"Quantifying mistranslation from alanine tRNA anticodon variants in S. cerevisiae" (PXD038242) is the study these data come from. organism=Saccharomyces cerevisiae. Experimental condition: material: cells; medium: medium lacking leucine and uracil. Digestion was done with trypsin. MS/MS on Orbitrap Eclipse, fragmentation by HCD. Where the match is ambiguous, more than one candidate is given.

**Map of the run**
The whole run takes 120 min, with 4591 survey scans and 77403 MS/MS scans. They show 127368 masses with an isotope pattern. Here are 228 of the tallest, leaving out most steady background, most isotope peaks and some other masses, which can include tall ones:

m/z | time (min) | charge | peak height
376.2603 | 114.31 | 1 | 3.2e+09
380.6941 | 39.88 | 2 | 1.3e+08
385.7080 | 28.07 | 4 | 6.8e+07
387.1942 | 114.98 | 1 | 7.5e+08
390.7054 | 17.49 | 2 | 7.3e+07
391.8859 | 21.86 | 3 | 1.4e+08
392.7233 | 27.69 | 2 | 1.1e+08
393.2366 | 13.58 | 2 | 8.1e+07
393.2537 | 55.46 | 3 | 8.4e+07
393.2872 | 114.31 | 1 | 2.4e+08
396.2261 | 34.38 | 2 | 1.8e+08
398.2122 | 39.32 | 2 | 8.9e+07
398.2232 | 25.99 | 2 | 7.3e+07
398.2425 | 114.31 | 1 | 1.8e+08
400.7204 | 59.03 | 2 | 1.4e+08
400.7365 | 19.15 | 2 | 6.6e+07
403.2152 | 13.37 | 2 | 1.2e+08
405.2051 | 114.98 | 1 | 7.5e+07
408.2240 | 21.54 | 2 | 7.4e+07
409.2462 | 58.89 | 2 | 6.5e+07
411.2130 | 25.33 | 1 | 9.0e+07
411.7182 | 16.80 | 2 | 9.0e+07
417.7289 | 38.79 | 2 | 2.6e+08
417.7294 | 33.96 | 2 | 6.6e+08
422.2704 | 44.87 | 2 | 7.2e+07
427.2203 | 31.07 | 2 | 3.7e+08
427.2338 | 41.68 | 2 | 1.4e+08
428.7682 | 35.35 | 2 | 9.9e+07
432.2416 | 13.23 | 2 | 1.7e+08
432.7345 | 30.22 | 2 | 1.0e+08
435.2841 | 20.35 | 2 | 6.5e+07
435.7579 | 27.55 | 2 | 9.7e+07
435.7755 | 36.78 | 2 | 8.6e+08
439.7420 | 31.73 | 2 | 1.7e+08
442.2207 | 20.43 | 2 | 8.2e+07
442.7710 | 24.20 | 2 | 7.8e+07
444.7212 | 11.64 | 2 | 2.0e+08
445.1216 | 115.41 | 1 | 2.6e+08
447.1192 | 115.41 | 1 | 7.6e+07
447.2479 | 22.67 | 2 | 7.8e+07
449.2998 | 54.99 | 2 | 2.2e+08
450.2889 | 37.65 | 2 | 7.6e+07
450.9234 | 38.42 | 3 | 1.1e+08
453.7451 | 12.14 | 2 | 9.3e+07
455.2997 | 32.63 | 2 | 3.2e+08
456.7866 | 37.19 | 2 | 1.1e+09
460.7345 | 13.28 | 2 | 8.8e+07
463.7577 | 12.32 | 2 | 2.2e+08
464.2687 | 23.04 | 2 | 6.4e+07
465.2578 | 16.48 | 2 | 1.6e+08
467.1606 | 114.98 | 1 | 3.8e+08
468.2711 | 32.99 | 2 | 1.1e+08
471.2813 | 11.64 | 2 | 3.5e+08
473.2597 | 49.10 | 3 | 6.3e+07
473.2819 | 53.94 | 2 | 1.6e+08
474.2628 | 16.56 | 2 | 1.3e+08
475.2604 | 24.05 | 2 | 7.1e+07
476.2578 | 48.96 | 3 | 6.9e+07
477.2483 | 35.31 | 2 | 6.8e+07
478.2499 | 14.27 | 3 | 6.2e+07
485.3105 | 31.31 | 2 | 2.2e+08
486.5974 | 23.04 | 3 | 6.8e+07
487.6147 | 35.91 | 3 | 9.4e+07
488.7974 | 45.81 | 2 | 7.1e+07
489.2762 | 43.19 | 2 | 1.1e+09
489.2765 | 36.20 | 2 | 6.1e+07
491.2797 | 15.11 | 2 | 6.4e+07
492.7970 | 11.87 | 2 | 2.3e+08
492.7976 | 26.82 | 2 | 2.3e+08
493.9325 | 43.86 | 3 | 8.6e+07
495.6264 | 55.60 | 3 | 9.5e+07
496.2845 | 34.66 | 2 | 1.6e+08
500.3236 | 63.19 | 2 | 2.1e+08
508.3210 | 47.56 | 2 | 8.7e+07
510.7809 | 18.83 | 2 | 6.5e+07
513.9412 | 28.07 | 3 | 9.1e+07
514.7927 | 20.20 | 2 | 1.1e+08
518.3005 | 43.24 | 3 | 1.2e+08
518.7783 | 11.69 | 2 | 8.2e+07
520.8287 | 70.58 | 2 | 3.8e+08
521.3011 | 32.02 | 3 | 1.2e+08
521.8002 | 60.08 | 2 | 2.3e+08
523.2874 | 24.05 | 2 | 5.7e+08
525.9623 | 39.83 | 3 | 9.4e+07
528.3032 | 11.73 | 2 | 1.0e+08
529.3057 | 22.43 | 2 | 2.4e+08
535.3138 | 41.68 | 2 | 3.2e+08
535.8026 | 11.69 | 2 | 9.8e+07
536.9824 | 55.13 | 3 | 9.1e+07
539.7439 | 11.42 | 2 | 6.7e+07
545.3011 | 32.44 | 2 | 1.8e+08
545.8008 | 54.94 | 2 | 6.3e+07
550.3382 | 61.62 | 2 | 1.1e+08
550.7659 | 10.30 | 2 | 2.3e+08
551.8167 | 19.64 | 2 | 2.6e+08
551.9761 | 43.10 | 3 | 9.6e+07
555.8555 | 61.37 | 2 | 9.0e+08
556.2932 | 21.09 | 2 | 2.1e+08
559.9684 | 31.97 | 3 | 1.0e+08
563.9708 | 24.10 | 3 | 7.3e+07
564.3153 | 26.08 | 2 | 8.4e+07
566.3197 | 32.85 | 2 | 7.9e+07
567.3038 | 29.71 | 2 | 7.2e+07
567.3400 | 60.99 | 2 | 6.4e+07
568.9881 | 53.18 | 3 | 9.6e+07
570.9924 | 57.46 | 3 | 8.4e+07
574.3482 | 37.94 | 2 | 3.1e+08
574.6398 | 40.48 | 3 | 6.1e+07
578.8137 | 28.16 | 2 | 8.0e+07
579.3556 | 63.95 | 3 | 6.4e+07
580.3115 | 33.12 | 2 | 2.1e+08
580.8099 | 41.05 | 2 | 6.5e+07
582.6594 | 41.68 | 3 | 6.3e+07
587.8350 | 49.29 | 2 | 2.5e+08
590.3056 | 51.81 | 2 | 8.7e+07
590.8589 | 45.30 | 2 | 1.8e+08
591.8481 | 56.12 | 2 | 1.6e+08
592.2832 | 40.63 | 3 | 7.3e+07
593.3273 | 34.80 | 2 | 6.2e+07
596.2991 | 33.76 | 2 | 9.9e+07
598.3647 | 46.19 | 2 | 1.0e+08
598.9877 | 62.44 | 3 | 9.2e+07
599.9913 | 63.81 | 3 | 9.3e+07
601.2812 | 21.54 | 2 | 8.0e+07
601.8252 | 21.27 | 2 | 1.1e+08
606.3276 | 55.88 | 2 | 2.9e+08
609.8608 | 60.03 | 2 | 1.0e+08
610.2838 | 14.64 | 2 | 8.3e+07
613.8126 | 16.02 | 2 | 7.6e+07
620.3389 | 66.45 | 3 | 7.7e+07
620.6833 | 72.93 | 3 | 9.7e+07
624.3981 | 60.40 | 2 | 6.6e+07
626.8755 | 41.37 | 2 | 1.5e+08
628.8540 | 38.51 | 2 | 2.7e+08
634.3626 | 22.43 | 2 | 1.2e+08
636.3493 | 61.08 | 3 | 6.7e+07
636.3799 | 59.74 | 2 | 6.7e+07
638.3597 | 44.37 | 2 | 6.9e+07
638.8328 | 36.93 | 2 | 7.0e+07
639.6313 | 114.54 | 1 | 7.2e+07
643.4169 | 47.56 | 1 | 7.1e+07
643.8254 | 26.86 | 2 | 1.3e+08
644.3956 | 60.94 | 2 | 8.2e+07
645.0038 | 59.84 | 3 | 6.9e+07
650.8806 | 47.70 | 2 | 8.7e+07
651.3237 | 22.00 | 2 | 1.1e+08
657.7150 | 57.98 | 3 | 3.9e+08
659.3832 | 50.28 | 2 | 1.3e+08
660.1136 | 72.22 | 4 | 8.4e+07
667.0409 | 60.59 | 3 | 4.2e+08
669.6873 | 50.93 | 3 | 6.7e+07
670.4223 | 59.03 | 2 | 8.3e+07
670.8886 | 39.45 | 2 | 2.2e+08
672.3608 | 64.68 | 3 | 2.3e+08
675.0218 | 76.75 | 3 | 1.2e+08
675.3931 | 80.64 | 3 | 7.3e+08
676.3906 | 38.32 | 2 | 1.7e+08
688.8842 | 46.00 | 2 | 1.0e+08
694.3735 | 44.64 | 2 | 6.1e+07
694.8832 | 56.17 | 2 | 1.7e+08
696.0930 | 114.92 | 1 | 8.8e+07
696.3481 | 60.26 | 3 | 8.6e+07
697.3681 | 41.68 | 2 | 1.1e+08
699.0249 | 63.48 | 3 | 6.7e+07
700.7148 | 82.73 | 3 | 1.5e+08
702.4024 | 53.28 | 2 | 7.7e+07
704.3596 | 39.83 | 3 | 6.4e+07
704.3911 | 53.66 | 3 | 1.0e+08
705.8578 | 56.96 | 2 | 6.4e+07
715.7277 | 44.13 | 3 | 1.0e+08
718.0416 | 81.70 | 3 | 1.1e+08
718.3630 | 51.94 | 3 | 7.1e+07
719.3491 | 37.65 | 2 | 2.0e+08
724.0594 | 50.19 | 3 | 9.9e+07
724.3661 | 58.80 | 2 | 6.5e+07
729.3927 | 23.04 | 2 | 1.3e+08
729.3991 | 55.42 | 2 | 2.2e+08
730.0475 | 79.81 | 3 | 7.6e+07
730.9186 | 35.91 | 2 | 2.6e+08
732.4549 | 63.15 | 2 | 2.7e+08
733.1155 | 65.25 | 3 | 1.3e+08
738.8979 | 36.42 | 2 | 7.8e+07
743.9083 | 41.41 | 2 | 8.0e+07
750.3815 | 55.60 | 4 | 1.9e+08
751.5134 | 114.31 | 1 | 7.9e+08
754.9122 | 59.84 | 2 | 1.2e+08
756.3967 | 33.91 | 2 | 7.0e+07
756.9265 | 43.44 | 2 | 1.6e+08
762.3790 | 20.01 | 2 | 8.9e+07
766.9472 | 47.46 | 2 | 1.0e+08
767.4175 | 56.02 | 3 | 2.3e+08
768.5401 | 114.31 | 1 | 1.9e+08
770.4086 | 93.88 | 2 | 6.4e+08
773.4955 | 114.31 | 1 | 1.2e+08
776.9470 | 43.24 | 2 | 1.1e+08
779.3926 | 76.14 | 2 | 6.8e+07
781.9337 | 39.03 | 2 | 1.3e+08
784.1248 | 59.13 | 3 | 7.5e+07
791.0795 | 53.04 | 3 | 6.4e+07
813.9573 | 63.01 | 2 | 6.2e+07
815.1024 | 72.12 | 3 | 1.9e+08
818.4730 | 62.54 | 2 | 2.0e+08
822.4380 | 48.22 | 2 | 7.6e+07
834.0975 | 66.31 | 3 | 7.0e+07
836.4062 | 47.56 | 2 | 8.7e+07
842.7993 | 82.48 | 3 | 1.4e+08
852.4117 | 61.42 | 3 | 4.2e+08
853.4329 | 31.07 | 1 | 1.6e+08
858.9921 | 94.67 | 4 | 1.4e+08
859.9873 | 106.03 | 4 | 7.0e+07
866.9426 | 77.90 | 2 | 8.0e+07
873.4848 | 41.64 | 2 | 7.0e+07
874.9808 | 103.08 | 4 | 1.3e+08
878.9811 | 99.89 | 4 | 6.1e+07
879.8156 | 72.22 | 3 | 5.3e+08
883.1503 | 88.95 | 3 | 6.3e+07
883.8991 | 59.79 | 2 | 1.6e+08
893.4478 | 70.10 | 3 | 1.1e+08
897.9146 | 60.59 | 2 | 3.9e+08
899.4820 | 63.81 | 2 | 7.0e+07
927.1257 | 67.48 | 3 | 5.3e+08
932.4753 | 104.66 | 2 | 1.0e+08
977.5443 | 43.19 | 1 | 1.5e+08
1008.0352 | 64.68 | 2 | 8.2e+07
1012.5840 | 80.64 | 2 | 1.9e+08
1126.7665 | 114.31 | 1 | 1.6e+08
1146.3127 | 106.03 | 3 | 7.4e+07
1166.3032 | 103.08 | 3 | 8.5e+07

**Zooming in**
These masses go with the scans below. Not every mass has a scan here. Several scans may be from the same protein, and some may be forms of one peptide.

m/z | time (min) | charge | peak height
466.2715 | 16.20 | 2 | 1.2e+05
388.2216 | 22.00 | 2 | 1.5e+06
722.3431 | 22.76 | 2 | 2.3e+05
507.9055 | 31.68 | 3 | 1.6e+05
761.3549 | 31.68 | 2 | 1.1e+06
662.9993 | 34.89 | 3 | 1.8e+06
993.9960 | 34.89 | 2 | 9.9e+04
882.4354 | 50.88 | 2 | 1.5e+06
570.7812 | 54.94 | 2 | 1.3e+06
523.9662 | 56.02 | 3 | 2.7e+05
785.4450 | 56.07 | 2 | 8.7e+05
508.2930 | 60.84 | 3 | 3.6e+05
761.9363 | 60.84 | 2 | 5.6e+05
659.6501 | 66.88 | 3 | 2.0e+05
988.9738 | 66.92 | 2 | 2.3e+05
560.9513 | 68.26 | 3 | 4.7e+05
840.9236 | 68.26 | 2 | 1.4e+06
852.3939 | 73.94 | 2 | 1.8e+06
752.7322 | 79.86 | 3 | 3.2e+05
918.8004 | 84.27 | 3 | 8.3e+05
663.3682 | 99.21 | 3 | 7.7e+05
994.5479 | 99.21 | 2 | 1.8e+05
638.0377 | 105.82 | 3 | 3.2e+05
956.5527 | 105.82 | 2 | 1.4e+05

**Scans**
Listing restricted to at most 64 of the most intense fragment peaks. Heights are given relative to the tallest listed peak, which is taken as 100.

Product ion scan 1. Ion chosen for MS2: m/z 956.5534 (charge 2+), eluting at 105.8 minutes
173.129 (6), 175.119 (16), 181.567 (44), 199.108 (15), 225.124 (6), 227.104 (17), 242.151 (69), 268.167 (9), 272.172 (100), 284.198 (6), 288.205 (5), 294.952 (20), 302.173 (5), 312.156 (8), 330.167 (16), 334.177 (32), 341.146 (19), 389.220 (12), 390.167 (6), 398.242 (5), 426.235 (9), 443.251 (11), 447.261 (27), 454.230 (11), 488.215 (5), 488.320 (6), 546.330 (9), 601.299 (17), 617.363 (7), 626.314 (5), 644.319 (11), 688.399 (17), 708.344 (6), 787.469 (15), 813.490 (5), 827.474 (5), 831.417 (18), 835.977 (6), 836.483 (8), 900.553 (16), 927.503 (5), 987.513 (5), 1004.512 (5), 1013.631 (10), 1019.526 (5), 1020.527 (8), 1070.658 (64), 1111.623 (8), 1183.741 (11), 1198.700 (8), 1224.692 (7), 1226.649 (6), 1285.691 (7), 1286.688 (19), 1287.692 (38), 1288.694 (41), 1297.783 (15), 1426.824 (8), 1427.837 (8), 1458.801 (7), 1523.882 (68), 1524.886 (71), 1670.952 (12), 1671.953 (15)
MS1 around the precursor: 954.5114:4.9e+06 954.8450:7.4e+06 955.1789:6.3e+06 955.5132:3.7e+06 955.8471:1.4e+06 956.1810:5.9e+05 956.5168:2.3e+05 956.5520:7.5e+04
Annotation: y1 (175.12), y2 (288.21), y4 (488.32), y5 (617.36), y6 (688.40), y7 (787.47), y8 (900.55), y9 (1013.63), y10 (1070.66), y11 (1183.74), y12 (1297.78), y13 (1426.82), y14 (1523.88), y15 (1670.95), y15^2+ (835.98), b2 (242.15), b3 (389.22), b11 (1224.69), b2-NH3 (225.12), int(IGL) (284.20), int(ETV-H2O) (312.16), int(ETV) (330.17), int(PEN) (341.15), int(NIGL) (398.24), int(ETVL) (443.25), int(PENI) (454.23), int(FPEN) (488.22), y15^2+ 13C (836.48), y13 13C (1427.84), y14 13C (1524.89), y15 13C (1671.95)
Match: AK[Acetyl]FPENIGLLVAETVLR
Posterior probability: 75%
Not ruled out: [Acetyl]-AKFPENIGLLVAETVLR [25%]
Same sequence; the site is what is uncertain.
Source protein: Pro-apoptotic serine protease NMA111 (NMA111, P53920)

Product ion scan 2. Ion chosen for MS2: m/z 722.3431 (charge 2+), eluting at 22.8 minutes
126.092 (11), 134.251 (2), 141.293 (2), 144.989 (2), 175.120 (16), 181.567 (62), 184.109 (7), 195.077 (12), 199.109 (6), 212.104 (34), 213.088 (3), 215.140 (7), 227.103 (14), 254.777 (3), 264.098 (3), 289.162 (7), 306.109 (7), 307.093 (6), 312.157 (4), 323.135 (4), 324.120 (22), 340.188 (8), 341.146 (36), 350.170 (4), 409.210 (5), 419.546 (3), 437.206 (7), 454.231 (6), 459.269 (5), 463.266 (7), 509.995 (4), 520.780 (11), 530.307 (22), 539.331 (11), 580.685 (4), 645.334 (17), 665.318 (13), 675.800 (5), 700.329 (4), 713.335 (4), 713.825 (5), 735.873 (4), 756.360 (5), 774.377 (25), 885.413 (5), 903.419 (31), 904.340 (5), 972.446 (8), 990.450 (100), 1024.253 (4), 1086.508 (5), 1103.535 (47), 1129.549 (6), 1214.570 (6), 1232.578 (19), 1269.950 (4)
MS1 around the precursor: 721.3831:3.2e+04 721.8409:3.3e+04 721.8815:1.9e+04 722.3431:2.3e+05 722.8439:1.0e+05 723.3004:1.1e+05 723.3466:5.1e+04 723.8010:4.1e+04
Annotation: y1 (175.12), y2 (289.16), y3 (459.27), y4 (530.31), y5 (645.33), y6 (774.38), y7 (903.42), y8 (990.45), y9 (1103.54), y10 (1232.58), y11^2+ (665.32), b2 (212.10), b3 (341.15), b4 (454.23), y6-H2O (756.36), y7-H2O (885.41), y8-H2O (972.45), y9-NH3 (1086.51), y10-H2O (1214.57), b2-NH3 (195.08), b3-H2O (323.14), b3-NH3 (324.12), b4-NH3 (437.21), a2 (184.11), precursor-H2O^2+ (713.34), precursor-NH3^2+ (713.83), int(PE-CO) (199.11), int(PE) (227.10), int(PEL) (340.19), Imm-K(ac)-NH3 (126.09)
Match: NPELSEEDAK[Acetyl]NR
Posterior probability: 99%
Source protein: Dephospho-CoA kinase CAB5 (CAB5, Q03941)

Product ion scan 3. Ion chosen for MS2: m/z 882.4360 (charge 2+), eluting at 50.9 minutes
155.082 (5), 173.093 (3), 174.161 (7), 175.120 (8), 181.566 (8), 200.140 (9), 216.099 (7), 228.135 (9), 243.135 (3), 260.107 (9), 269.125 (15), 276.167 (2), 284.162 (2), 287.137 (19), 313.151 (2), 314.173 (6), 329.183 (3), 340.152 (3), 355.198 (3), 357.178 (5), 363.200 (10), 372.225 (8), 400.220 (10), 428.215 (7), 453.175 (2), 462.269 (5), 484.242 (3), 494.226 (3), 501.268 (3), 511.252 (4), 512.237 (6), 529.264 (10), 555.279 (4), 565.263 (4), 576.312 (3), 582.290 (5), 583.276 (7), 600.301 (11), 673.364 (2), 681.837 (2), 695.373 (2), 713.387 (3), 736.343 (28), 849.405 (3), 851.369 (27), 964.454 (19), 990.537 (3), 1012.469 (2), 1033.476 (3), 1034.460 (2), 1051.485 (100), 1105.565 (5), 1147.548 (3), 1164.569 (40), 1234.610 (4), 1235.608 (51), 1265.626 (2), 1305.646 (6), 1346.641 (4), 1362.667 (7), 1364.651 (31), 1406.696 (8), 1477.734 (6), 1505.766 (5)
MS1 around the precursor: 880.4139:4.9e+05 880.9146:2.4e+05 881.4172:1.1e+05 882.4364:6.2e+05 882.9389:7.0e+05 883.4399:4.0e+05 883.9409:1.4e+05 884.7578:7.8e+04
Annotation: y1 (175.12), y2 (276.17), y3 (363.20), y4 (462.27), y5 (576.31), y6 (736.34), y7 (851.37), y8 (964.45), y9 (1051.49), y10 (1164.57), y11 (1235.61), y12 (1364.65), y13 (1477.73), b2 (173.09), b3 (287.14), b4 (400.22), b5 (529.26), b6 (600.30), b7 (713.39), y9-H2O (1033.48), y9-NH3 (1034.46), y10-NH3 (1147.55), y12-H2O (1346.64), b2-H2O (155.08), b3-H2O (269.13), b5-H2O (511.25), b5-NH3 (512.24), b6-H2O (582.29), b6-NH3 (583.28), b7-H2O (695.37), a4 (372.23), a5 (501.27), int(NL-CO) (200.14), int(TN) (216.10), int(NL) (228.14), int(LE) (243.14), int(LEA) (314.17), int(TNL) (329.18), int(NLE) (357.18), int(NLEA) (428.22)
Match: ATNLEAISIDC[Carbamidomethyl]NVSTR
Posterior probability: 99%
Source protein: Pro-apoptotic serine protease NMA111 (NMA111, P53920)

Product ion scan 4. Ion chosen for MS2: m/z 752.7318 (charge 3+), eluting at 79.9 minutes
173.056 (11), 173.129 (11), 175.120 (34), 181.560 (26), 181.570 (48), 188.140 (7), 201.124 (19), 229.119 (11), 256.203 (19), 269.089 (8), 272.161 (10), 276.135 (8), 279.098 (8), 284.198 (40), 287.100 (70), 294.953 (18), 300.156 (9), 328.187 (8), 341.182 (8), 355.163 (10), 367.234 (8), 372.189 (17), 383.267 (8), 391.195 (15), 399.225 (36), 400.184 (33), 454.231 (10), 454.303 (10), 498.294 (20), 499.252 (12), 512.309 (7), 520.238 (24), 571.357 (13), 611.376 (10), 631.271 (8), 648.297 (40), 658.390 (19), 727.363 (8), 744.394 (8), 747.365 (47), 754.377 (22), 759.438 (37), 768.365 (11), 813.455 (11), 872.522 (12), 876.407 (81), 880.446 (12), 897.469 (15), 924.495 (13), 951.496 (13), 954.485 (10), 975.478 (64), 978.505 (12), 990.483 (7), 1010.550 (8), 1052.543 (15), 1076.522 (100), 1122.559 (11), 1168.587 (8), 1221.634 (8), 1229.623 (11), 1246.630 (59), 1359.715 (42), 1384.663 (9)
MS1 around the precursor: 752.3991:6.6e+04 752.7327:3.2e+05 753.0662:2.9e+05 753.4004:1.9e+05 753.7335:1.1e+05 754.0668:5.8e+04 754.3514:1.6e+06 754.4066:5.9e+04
Annotation: y1 (175.12), y3 (391.20), y4 (520.24), y5 (648.30), y6 (747.37), y7 (876.41), y8 (975.48), y9 (1076.52), y10 (1246.63), y11 (1359.72), b2 (173.06), b3 (287.10), b4 (400.18), b5 (499.25), b7 (727.36), b8 (897.47), b9 (1010.55), y5-NH3 (631.27), b3-H2O (269.09), b8-NH3 (880.45), b16-H2O^2+ (924.50), a4 (372.19), int(TV-CO) (173.13), int(TV) (201.12), int(DL) (229.12), int(LK[Acetyl]-CO) (256.20), int(K[Acetyl]T) (272.16), int(LK[Acetyl]) (284.20), int(IVD) (328.19), int(DLK[Acetyl]) (399.23), int(K[Acetyl]IK[Acetyl]) (454.30), int(VDLK[Acetyl]) (498.29), int(DLK[Acetyl]I) (512.31)
Match: DGNIVDLK[Acetyl]IK[Acetyl]TVEVQETDR
Posterior probability: 90%
Source protein: Pro-apoptotic serine protease NMA111 (NMA111, P53920)

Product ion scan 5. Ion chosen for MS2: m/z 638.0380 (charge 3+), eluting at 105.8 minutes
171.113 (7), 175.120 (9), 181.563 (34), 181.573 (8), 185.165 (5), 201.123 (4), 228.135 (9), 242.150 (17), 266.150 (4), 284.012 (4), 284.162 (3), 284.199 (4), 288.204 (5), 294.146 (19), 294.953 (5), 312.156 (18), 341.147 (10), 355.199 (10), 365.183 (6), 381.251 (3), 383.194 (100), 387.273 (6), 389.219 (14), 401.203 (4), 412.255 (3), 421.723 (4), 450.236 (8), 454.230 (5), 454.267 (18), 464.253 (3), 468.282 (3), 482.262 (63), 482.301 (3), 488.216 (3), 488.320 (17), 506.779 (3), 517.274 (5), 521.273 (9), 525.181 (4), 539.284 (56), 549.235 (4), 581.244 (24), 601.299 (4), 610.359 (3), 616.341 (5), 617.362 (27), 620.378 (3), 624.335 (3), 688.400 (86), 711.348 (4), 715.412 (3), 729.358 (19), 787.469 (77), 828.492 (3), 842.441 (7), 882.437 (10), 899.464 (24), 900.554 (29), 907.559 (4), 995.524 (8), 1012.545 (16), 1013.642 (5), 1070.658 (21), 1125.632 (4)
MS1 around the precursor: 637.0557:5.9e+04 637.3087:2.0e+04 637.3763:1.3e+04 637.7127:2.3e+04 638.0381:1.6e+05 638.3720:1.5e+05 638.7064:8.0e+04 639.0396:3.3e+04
Annotation: y1 (175.12), y2 (288.20), y3 (387.27), y4 (488.32), y5 (617.36), y6 (688.40), y7 (787.47), y8 (900.55), y9 (1013.64), y10 (1070.66), b2 (242.15), b3 (389.22), b6 (729.36), b6^2+ (365.18), b7 (842.44), b7^2+ (421.72), b8 (899.46), b8^2+ (450.24), b9 (1012.55), b9^2+ (506.78), b10 (1125.63), b6-H2O (711.35), b8-NH3 (882.44), b9-NH3 (995.52), int(IG) (171.11), int(TV) (201.12), int(NI) (228.14), int(IGL) (284.20), int(PEN) (341.15), int(VAET) (401.20), int(PENI) (454.23), int(FPEN) (488.22), int(PENIGL) (624.34)
Match: AK[Acetyl]FPENIGLLVAETVLR
Posterior probability: 65%
Not ruled out: [Acetyl]-AKFPENIGLLVAETVLR [35%]
Same sequence; the site is what is uncertain.
Source protein: Pro-apoptotic serine protease NMA111 (NMA111, P53920)

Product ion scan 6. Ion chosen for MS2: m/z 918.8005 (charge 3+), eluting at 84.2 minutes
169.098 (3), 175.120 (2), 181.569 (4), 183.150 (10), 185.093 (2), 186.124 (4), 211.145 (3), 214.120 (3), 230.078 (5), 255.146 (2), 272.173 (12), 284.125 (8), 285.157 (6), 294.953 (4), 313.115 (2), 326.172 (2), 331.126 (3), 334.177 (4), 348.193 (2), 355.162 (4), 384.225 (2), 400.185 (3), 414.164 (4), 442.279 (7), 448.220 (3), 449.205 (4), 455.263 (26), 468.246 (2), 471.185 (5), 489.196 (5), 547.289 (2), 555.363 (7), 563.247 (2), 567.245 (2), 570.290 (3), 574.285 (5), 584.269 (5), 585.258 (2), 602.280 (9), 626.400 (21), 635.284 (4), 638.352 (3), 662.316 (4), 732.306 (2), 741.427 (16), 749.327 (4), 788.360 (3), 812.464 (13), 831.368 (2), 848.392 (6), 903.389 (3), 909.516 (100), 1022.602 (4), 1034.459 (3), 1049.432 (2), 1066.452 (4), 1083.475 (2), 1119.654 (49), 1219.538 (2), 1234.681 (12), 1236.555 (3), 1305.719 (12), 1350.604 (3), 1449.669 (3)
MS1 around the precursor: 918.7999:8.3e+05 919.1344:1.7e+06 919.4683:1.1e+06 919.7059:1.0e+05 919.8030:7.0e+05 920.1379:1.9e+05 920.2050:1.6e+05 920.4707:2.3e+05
Annotation: y1 (175.12), y2 (272.17), y3 (442.28), y4 (555.36), y5 (626.40), y6 (741.43), y7 (812.46), y8 (909.52), y8^2+ (455.26), y9 (1022.60), y10 (1119.65), y11 (1234.68), y12 (1305.72), b2 (230.08), b3 (331.13), b5 (489.20), b6 (602.28), b7 (788.36), b8 (903.39), b9 (1066.45), b10 (1236.56), b11 (1350.60), b12 (1449.67), y2-NH3 (255.15), b3-H2O (313.12), b4-H2O (414.16), b5-H2O (471.19), b6-H2O (584.27), b6-NH3 (585.26), b9-NH3 (1049.43), b10-NH3 (1219.54), a6 (574.29), int(PA) (169.10), int(PL-CO) (183.15), int(NV-CO) (186.12), int(PL) (211.15), int(NV) (214.12), int(ADP) (284.13), int(K[Acetyl]N) (285.16), int(DPL) (326.17), int(YK[Acetyl]) (334.18), int(PADA) (355.16), int(K[Acetyl]NV) (384.23), int(NVAD) (400.19), int(YK[Acetyl]N) (448.22), int(DYK[Acetyl]) (449.21), int(PADAL) (468.25), int(YK[Acetyl]NV) (547.29), int(DYK[Acetyl]N) (563.25), int(WDYK[Acetyl]) (635.28), int(PADALK[Acetyl]) (638.35)
Match: NDTTGIWDYK[Acetyl]NVADPLPADALK[Acetyl]PR
Posterior probability: 90%
Source protein: Pro-apoptotic serine protease NMA111 (NMA111, P53920)

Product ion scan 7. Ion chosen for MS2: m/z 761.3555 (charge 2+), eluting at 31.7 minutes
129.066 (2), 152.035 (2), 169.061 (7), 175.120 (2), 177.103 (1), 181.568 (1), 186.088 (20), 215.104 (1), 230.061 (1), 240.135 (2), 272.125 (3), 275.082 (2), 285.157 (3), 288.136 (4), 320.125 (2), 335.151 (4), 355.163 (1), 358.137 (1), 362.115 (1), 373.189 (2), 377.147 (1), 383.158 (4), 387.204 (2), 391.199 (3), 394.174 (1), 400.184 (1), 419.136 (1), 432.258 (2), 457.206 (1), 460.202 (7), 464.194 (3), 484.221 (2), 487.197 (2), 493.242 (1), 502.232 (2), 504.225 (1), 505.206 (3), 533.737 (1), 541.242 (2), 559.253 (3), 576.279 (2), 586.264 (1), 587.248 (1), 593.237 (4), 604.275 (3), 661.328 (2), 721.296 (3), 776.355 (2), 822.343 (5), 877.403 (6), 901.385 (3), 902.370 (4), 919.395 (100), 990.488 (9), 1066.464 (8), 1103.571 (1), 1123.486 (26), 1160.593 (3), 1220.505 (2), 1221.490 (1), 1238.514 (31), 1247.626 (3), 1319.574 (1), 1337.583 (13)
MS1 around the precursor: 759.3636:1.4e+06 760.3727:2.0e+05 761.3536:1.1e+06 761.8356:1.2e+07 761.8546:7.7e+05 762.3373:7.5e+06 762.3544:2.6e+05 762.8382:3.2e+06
Annotation: y1 (175.12), y4 (432.26), y6 (661.33), y7 (776.36), y8 (877.40), y9 (990.49), y10 (1103.57), y11 (1160.59), y12 (1247.63), b2 (275.08), b3 (362.12), b4 (419.14)
Match: C[Carbamidomethyl]NSGILTDNDGTVR
Posterior probability: 90%
Source protein: Pro-apoptotic serine protease NMA111 (NMA111, P53920)

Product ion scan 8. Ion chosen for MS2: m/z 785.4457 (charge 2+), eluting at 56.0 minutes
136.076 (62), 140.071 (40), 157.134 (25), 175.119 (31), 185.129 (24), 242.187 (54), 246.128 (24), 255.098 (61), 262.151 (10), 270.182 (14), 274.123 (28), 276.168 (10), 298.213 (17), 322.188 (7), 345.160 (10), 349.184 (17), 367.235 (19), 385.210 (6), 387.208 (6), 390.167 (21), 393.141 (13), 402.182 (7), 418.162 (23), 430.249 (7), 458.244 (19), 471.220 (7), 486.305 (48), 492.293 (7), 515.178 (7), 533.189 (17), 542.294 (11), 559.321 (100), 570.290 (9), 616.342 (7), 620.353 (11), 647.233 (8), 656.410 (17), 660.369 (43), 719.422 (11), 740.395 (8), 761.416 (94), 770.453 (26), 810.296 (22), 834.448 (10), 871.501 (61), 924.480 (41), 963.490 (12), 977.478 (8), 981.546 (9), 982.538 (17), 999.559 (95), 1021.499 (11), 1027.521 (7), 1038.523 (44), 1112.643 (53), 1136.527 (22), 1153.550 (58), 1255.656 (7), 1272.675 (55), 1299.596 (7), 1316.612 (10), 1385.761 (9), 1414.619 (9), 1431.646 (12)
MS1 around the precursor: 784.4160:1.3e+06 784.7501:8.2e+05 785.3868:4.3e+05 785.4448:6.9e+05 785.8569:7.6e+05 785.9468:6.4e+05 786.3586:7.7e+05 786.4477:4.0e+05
Annotation: y1 (175.12), y2 (276.17), y4 (486.31), y5 (656.41), y6 (770.45), y7 (871.50), y8 (999.56), y9 (1112.64), y10 (1272.68), y11 (1385.76), b2 (185.13), b3 (298.21), b4 (458.24), y8-H2O (981.55), y8-NH3 (982.54), y10-NH3 (1255.66), a2 (157.13), a4 (430.25), int(LIC[Carbamidomethyl]) (387.21), int(C[Carbamidomethyl]IQ) (402.18)
Match: ALIC[Carbamidomethyl]IQTNK[Acetyl]PITR
Posterior probability: 99%
Source protein: Pro-apoptotic serine protease NMA111 (NMA111, P53920)

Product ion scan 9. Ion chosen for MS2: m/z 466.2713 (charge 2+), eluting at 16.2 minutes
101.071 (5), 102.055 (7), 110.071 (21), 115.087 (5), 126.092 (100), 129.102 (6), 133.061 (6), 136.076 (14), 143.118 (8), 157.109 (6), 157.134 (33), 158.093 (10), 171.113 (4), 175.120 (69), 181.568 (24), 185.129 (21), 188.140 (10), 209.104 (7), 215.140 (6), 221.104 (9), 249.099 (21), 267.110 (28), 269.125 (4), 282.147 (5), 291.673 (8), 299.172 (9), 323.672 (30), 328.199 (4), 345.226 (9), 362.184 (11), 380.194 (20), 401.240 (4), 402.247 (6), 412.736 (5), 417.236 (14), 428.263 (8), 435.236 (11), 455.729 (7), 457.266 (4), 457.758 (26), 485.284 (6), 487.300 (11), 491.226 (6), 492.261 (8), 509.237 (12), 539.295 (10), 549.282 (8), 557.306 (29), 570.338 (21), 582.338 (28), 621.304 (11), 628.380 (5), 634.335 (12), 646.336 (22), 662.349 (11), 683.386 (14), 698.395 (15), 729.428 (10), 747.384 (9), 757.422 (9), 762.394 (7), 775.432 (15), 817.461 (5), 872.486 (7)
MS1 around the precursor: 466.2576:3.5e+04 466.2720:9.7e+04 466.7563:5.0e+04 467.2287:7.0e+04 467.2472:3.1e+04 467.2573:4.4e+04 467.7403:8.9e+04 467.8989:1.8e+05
Annotation: y1 (175.12), y6 (662.35), y7 (775.43), b6 (628.38), b7 (757.42), y1-H2O (157.11), y1-NH3 (158.09), a7 (729.43), precursor-H2O^2+ (457.27), precursor-NH3^2+ (457.76), Imm-E (102.06)
Match: RLGLTSER
Posterior probability: 75%
Not ruled out: another sequence or form [25%]
Source protein: Pro-apoptotic serine protease NMA111 (NMA111, P53920), if the peptide is right

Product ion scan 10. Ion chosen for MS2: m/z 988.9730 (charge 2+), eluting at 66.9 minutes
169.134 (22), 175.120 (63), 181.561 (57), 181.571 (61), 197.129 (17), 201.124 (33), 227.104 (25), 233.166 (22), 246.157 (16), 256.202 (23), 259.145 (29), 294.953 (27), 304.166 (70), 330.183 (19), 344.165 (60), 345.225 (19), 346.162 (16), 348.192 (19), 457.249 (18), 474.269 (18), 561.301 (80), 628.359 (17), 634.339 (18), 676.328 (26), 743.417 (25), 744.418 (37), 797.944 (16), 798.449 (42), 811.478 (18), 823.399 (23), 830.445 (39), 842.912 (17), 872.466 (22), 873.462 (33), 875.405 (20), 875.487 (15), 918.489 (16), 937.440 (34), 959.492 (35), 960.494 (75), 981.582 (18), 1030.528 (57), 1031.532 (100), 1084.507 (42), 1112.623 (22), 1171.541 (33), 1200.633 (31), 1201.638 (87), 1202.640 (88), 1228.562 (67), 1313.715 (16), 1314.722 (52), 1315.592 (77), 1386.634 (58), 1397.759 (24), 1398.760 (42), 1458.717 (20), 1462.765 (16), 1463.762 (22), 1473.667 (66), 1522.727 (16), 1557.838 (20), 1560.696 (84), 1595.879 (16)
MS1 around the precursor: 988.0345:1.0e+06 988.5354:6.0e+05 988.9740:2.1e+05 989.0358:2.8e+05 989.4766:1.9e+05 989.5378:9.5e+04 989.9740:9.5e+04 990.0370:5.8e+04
Annotation: y1 (175.12), y3 (474.27), y4 (561.30), y5 (676.33), y6 (823.40), y7 (937.44), y8 (1084.51), y9 (1171.54), y10 (1228.56), y11 (1315.59), y12 (1386.63), y13 (1473.67), y14 (1560.70), b3 (304.17), int(FLS-H2O) (330.18), int(FLS) (348.19)
Match: GVFLSSASGSFNFDSK[Acetyl]ER
Posterior probability: 90%
Not ruled out: GVFLSSASGSFNFDSEK[Acetyl]R [5%]
The order of two neighbouring residues is in doubt.
Source protein: Pro-apoptotic serine protease NMA111 (NMA111, P53920)

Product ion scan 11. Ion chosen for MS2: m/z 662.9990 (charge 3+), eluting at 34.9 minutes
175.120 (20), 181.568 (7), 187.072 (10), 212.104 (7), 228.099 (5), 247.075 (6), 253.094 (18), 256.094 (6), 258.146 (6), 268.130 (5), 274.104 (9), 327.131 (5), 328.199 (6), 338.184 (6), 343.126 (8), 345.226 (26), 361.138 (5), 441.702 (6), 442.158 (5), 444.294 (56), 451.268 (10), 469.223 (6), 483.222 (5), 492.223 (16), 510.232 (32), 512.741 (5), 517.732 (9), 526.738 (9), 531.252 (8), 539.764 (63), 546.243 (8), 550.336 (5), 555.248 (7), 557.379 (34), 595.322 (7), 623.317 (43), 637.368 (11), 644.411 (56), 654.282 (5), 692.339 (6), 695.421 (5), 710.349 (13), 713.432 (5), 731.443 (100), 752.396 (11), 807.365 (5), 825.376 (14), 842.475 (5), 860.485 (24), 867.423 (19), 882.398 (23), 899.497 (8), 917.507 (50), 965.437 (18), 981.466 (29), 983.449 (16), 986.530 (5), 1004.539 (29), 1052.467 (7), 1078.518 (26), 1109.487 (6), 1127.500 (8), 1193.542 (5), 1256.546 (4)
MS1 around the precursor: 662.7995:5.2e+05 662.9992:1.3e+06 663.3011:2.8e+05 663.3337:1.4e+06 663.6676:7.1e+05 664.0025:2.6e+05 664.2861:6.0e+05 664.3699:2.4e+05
Annotation: y1 (175.12), y2 (345.23), y3 (444.29), y4 (557.38), y5 (644.41), y6 (731.44), y7 (860.49), y8 (917.51), y9 (1004.54), b2 (253.09), b4 (510.23), b5 (623.32), b6 (710.35), b7 (825.38), b8 (882.40), b8^2+ (441.70), b9 (983.45), b9^2+ (492.22), b11 (1127.50), b12 (1256.55), y2-NH3 (328.20), y6-H2O (713.43), y7-H2O (842.48), y8-H2O (899.50), y9-H2O (986.53), b6-H2O (692.34), b7-H2O (807.37), b9-H2O (965.44), b9-H2O^2+ (483.22), b10-H2O (1052.47), b10-H2O^2+ (526.74), b11-H2O (1109.49), b11-H2O^2+ (555.25), a5 (595.32), int(GE) (187.07), int(DGT-H2O) (256.09), int(SK[Acetyl]) (258.15), int(DGT) (274.10), int(SDGT) (361.14)
Match: DHSK[Acetyl]ISDGTSGESSLVK[Acetyl]R
Posterior probability: 90%
Source protein: Pro-apoptotic serine protease NMA111 (NMA111, P53920)

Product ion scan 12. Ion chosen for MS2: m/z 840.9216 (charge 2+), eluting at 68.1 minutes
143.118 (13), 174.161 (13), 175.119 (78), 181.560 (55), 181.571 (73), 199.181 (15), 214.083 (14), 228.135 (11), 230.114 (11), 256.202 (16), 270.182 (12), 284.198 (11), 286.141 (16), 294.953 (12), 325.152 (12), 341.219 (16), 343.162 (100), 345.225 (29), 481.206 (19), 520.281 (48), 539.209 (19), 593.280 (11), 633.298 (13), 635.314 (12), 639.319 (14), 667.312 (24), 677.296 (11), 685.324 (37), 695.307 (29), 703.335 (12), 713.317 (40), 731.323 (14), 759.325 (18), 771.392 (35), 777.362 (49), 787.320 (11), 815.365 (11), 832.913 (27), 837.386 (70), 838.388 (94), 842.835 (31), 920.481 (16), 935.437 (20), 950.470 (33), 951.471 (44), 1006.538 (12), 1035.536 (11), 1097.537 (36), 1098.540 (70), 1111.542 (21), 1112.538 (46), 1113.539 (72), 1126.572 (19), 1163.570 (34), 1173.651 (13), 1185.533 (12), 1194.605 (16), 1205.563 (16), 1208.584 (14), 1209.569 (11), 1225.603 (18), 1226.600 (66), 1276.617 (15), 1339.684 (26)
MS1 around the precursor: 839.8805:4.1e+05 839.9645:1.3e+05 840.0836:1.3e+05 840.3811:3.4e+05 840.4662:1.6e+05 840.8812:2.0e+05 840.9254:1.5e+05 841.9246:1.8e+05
Annotation: y1 (175.12), y5 (633.30), y7 (837.39), y8 (950.47), y9 (1097.54), y10 (1225.60), b3 (343.16), b3-H2O (325.15), Imm-K(ac) (143.12)
Match: GDK[Acetyl]LQFIGFTQNDR
Posterior probability: 98%
Source protein: Pro-apoptotic serine protease NMA111 (NMA111, P53920)

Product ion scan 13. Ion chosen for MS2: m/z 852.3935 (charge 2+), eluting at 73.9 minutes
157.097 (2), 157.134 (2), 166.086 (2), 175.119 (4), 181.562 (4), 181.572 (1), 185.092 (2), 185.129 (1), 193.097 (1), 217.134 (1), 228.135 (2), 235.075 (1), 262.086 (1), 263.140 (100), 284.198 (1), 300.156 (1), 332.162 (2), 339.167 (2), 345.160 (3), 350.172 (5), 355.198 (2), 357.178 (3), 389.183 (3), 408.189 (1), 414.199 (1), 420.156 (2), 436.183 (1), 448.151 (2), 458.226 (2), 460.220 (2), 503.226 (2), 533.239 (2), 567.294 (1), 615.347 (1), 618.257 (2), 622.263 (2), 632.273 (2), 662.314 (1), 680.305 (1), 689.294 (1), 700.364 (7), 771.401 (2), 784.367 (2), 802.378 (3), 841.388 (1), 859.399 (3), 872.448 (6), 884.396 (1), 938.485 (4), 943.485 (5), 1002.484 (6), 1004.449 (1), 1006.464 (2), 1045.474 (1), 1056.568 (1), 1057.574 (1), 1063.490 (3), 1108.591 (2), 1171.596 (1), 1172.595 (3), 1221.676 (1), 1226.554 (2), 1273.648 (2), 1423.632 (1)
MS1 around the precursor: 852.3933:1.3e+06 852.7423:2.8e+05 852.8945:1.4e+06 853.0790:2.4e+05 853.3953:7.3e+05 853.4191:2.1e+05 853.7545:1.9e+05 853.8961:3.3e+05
Annotation: y1 (166.09), y2 (263.14), y3 (350.17), b2 (185.13), b3 (345.16), b5 (503.23), b6 (632.27), b7 (802.38), b8 (859.40), b9 (1006.46), b10 (1063.49), b11 (1226.55), y3-H2O (332.16), y4-H2O (389.18), y5-H2O (460.22), y9-H2O (884.40), b7-H2O (784.37), b8-H2O (841.39), b10-H2O (1045.47), b14-H2O (1423.63), a2 (157.13), int(SP-CO) (157.10), int(SP) (185.09), int(K[Acetyl]G) (228.14), int(C[Carbamidomethyl]T) (262.09), int(EK[Acetyl]) (300.16), int(GEK[Acetyl]-H2O) (339.17), int(GEK[Acetyl]) (357.18), int(GEK[Acetyl]G) (414.20), int(C[Carbamidomethyl]TGE) (448.15), int(TGEK[Acetyl]) (458.23)
Match: ALC[Carbamidomethyl]TGEK[Acetyl]GFGYAGSPF
Posterior probability: 99%
Source protein: Peptidyl-prolyl cis-trans isomerase (CPR1, P14832)

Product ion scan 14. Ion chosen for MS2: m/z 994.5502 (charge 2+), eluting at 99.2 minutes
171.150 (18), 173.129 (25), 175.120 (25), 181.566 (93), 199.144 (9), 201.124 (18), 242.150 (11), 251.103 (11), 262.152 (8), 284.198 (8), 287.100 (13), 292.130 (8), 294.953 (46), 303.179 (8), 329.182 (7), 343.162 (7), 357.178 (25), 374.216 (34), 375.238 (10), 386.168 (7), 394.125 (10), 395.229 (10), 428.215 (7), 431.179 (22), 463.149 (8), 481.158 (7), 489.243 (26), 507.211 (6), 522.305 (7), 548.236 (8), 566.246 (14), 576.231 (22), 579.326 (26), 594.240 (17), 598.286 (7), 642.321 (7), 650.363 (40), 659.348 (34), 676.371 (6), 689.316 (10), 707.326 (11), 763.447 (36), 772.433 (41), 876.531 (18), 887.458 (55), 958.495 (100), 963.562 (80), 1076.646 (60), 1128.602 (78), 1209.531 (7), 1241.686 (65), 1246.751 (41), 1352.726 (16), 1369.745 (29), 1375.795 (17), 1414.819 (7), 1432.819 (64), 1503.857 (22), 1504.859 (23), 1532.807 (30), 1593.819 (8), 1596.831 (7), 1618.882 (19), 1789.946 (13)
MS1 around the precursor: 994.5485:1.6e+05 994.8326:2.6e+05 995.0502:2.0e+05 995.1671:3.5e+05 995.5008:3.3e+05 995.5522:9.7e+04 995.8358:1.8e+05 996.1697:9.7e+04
Annotation: y1 (175.12), y2 (262.15), y3 (375.24), y4 (522.31), y5 (579.33), y6 (650.36), y7 (763.45), y8 (876.53), y9 (963.56), y10 (1076.65), y11 (1246.75), y12 (1375.80), y13 (1432.82), y14 (1503.86), y15 (1618.88), y17 (1789.95), b2 (199.14), y13-H2O (1414.82), b16-NH3 (1596.83), a2 (171.15), int(LAG) (242.15), int(GND) (287.10), int(GEK[Acetyl]) (357.18), int(VGND) (386.17), int(AGEK[Acetyl]) (428.22), y14 13C (1504.86)
Match: VVGNDAGEK[Acetyl]LSILAGFISR
Posterior probability: 99%
Source protein: Pro-apoptotic serine protease NMA111 (NMA111, P53920)

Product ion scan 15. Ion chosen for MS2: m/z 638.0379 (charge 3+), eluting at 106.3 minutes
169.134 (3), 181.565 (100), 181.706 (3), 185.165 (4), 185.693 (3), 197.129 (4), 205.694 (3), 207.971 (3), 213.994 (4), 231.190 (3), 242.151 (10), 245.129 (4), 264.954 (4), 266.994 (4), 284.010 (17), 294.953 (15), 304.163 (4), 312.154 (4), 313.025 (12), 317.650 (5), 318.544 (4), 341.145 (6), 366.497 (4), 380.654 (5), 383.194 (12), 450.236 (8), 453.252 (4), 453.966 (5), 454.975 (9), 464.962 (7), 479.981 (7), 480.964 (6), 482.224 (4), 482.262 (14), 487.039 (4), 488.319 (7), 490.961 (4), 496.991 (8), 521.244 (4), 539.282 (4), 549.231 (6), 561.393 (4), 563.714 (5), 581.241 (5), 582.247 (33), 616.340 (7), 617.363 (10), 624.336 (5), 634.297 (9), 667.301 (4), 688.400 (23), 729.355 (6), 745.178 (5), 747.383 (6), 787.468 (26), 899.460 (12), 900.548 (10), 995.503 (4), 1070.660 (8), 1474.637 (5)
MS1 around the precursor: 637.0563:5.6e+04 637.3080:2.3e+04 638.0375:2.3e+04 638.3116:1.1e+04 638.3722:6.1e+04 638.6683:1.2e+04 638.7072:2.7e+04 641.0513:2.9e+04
Annotation: y4 (488.32), y5 (617.36), y6 (688.40), y7 (787.47), y8 (900.55), y10 (1070.66), b2 (242.15), b6 (729.36), b8 (899.46), b8^2+ (450.24), int(PEN) (341.15), int(PENIGL) (624.34)
Match: AK[Acetyl]FPENIGLLVAETVLR
Posterior probability: 90%
Not ruled out: [Acetyl]-AKFPENIGLLVAETVLR [5%]
Same sequence; the site is what is uncertain.
Source protein: Pro-apoptotic serine protease NMA111 (NMA111, P53920)

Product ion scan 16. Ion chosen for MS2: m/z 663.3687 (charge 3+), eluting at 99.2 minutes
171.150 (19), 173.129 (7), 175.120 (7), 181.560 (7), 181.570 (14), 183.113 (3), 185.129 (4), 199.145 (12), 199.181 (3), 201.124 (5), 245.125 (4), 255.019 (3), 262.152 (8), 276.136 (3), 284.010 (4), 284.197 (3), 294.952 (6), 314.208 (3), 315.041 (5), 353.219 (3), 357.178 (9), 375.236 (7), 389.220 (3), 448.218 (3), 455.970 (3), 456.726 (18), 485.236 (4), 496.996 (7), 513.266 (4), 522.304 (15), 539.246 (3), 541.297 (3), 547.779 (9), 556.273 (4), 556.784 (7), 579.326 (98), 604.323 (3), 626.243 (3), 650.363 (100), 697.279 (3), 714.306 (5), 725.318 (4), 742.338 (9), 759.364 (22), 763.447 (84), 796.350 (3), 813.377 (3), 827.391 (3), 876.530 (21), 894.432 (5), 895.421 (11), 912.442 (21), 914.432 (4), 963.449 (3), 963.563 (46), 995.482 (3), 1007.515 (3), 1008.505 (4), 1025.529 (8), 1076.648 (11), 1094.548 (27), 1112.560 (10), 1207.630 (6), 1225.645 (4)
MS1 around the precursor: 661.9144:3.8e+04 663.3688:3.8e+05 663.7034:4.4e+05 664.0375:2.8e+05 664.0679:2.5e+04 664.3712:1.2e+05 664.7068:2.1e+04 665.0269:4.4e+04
Same neutral mass as scan 14, at another charge and at about the same time. The peaks in common include scan 14's y3, y4, y5, y6, y7, y8, y9 and y10.
Annotation: y1 (175.12), y2 (262.15), y3 (375.24), y4 (522.30), y5 (579.33), y6 (650.36), y7 (763.45), y8 (876.53), y9 (963.56), y10 (1076.65), b2 (199.15), b5 (485.24), b6 (556.27), b8 (742.34), b9 (912.44), b9^2+ (456.73), b10 (1025.53), b10^2+ (513.27), b11 (1112.56), b11^2+ (556.78), b12 (1225.65), y2-NH3 (245.13), b6-NH3 (539.25), b8-NH3 (725.32), b9-H2O (894.43), b9-NH3 (895.42), b10-H2O (1007.52), b10-NH3 (1008.51), b11-H2O (1094.55), b11-H2O^2+ (547.78), b12-H2O (1207.63), b12-H2O^2+ (604.32), a2 (171.15), int(LS-CO) (173.13), int(LS-H2O) (183.11), int(LA) (185.13), int(LS) (201.12), int(AGF) (276.14), int(K[Acetyl]L) (284.20), int(LSI) (314.21), int(GEK[Acetyl]) (357.18), int(LAGF) (389.22)
Match: VVGNDAGEK[Acetyl]LSILAGFISR
Posterior probability: 99%
Source protein: Pro-apoptotic serine protease NMA111 (NMA111, P53920)

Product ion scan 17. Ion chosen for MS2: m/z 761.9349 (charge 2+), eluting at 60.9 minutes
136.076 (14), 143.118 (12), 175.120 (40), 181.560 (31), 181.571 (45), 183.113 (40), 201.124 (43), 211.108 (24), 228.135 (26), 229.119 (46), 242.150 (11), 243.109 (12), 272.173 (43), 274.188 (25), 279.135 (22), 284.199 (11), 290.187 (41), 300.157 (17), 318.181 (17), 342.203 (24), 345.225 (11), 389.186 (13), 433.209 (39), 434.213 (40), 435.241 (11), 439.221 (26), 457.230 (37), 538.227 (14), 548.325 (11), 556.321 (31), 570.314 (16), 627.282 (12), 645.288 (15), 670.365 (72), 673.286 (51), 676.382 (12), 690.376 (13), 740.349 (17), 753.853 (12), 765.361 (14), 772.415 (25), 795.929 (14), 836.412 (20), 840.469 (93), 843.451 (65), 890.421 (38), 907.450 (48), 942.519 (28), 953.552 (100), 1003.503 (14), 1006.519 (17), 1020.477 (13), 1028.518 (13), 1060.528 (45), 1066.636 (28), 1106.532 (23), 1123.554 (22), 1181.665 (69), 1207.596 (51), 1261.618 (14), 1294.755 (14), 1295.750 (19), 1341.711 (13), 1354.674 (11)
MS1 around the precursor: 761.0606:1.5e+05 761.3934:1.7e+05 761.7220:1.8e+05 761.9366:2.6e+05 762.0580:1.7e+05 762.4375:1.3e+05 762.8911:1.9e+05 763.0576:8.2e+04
Annotation: y1 (175.12), y2 (272.17), y5 (556.32), y6 (670.37), y7 (840.47), y8 (953.55), y9 (1066.64), y10 (1181.67), y11 (1294.76), b2 (229.12), b3 (342.20), b4 (457.23), b5 (570.31), b2-H2O (211.11), b4-H2O (439.22), a2 (201.12), Imm-K(ac) (143.12), y11 13C (1295.75)
Match: EVIDILK[Acetyl]NGGK[Acetyl]PR
Posterior probability: 90%
Source protein: Pro-apoptotic serine protease NMA111 (NMA111, P53920)

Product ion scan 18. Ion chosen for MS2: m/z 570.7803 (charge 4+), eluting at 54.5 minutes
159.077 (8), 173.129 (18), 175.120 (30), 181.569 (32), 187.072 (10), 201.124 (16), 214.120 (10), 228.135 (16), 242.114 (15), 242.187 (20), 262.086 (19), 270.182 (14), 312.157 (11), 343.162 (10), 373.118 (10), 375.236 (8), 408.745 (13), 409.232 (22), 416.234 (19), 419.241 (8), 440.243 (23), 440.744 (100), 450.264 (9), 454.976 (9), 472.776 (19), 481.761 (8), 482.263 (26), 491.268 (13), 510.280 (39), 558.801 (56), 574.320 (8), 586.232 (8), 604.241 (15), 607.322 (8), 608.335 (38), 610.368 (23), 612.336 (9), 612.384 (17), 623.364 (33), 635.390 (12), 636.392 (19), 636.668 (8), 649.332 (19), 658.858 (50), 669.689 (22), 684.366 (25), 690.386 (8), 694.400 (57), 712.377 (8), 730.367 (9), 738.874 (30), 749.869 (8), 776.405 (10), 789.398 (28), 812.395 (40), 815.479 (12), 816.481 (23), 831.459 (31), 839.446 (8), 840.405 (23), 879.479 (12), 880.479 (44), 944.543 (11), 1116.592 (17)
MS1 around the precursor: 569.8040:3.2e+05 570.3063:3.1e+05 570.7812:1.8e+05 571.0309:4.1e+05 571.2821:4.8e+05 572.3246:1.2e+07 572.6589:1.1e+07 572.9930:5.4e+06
Annotation: y1 (175.12), y3 (409.23), y4 (510.28), y5 (623.36), y6 (694.40), y7 (831.46), y7^2+ (416.23), y8 (944.54), y8^2+ (472.78), y10 (1116.59), y10^2+ (558.80), y11^2+ (608.34), y12^2+ (658.86), y13^2+ (738.87), y14^2+ (789.40), b3 (214.12), b4 (343.16), b6 (604.24), y13-NH3^2+ (730.37), b6-H2O (586.23), int(TV-CO) (173.13), int(TV) (201.12), int(C[Carbamidomethyl]T) (262.09)
Match: GGVEC[Carbamidomethyl]TVTC[Carbamidomethyl]TVGDLHAITPHR
Posterior probability: 99%
Source protein: Pro-apoptotic serine protease NMA111 (NMA111, P53920)

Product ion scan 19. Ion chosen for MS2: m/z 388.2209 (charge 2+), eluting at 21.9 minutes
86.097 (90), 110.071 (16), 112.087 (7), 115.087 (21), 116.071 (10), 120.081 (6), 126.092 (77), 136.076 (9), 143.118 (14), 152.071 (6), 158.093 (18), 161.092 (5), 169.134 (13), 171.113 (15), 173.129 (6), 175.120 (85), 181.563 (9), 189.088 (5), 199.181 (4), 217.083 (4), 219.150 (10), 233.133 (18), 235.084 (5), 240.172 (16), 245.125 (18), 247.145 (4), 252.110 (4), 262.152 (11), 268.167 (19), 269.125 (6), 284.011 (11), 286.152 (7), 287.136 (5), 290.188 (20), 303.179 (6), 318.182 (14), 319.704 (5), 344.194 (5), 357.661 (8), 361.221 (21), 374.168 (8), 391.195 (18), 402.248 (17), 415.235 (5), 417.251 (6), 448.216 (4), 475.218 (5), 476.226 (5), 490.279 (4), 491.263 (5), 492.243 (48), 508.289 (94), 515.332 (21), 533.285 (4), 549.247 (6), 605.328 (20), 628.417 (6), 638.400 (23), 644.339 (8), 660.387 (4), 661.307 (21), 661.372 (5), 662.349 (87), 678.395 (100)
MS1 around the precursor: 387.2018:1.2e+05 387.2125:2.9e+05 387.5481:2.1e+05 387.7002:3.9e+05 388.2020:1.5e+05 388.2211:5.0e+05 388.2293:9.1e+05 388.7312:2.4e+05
Annotation: y1 (175.12), y3 (391.20), y4 (492.24), y5 (605.33), y6 (662.35), b2 (171.11), y1-NH3 (158.09), y2-H2O (286.15), y2-NH3 (287.14), y3-NH3 (374.17), y4-NH3 (475.22), y6-H2O (644.34), a2 (143.12), Imm-L/I (86.10), Imm-R-NH3 (112.09)
Match: LGLTSER
Posterior probability: 99%
Source protein: Pro-apoptotic serine protease NMA111 (NMA111, P53920)

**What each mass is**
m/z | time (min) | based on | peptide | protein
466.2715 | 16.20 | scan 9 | RLGLTSER (uncertain) | NMA111, if the peptide is right
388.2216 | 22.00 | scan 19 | LGLTSER | NMA111
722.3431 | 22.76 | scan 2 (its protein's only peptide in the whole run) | NPELSEEDAK[Acetyl]NR | CAB5 (rests on one peptide)
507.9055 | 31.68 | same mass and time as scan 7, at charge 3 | C[Carbamidomethyl]NSGILTDNDGTVR | NMA111
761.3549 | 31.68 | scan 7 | C[Carbamidomethyl]NSGILTDNDGTVR | NMA111
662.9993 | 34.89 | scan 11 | DHSK[Acetyl]ISDGTSGESSLVK[Acetyl]R | NMA111
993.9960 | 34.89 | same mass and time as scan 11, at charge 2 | DHSK[Acetyl]ISDGTSGESSLVK[Acetyl]R | NMA111
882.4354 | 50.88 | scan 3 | ATNLEAISIDC[Carbamidomethyl]NVSTR | NMA111
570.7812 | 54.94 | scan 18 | GGVEC[Carbamidomethyl]TVTC[Carbamidomethyl]TVGDLHAITPHR | NMA111
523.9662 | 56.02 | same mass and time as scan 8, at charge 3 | ALIC[Carbamidomethyl]IQTNK[Acetyl]PITR | NMA111
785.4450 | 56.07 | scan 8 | ALIC[Carbamidomethyl]IQTNK[Acetyl]PITR | NMA111
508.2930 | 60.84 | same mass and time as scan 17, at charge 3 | EVIDILK[Acetyl]NGGK[Acetyl]PR | NMA111
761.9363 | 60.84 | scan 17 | EVIDILK[Acetyl]NGGK[Acetyl]PR | NMA111
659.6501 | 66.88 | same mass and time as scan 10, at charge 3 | GVFLSSASGSFNFDSK[Acetyl]ER | NMA111
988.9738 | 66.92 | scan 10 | GVFLSSASGSFNFDSK[Acetyl]ER | NMA111
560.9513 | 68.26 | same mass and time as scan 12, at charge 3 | GDK[Acetyl]LQFIGFTQNDR | NMA111
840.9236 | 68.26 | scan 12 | GDK[Acetyl]LQFIGFTQNDR | NMA111
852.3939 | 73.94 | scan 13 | ALC[Carbamidomethyl]TGEK[Acetyl]GFGYAGSPF | CPR1
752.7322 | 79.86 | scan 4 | DGNIVDLK[Acetyl]IK[Acetyl]TVEVQETDR | NMA111
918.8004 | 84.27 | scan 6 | NDTTGIWDYK[Acetyl]NVADPLPADALK[Acetyl]PR | NMA111
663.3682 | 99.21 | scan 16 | VVGNDAGEK[Acetyl]LSILAGFISR | NMA111
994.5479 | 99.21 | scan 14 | VVGNDAGEK[Acetyl]LSILAGFISR | NMA111
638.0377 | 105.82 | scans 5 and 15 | AK[Acetyl]FPENIGLLVAETVLR (site uncertain) | NMA111
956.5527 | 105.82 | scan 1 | AK[Acetyl]FPENIGLLVAETVLR (site uncertain) | NMA111

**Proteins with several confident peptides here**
- Scans 1, 3, 4, 5, 6, 7, 8, 10, 11, 12, 14, 15, 16, 17, 18 and 19: 13 peptides of Pro-apoptotic serine protease NMA111 (NMA111, P53920). These scans cover residues 12-29, 186-204, 272-284, 302-308, 314-330, 377-397, 423-440, 506-529, 647-660, 686-715, 744-756 and 853-871 of its 997 residues. Scan 9 may belong here too.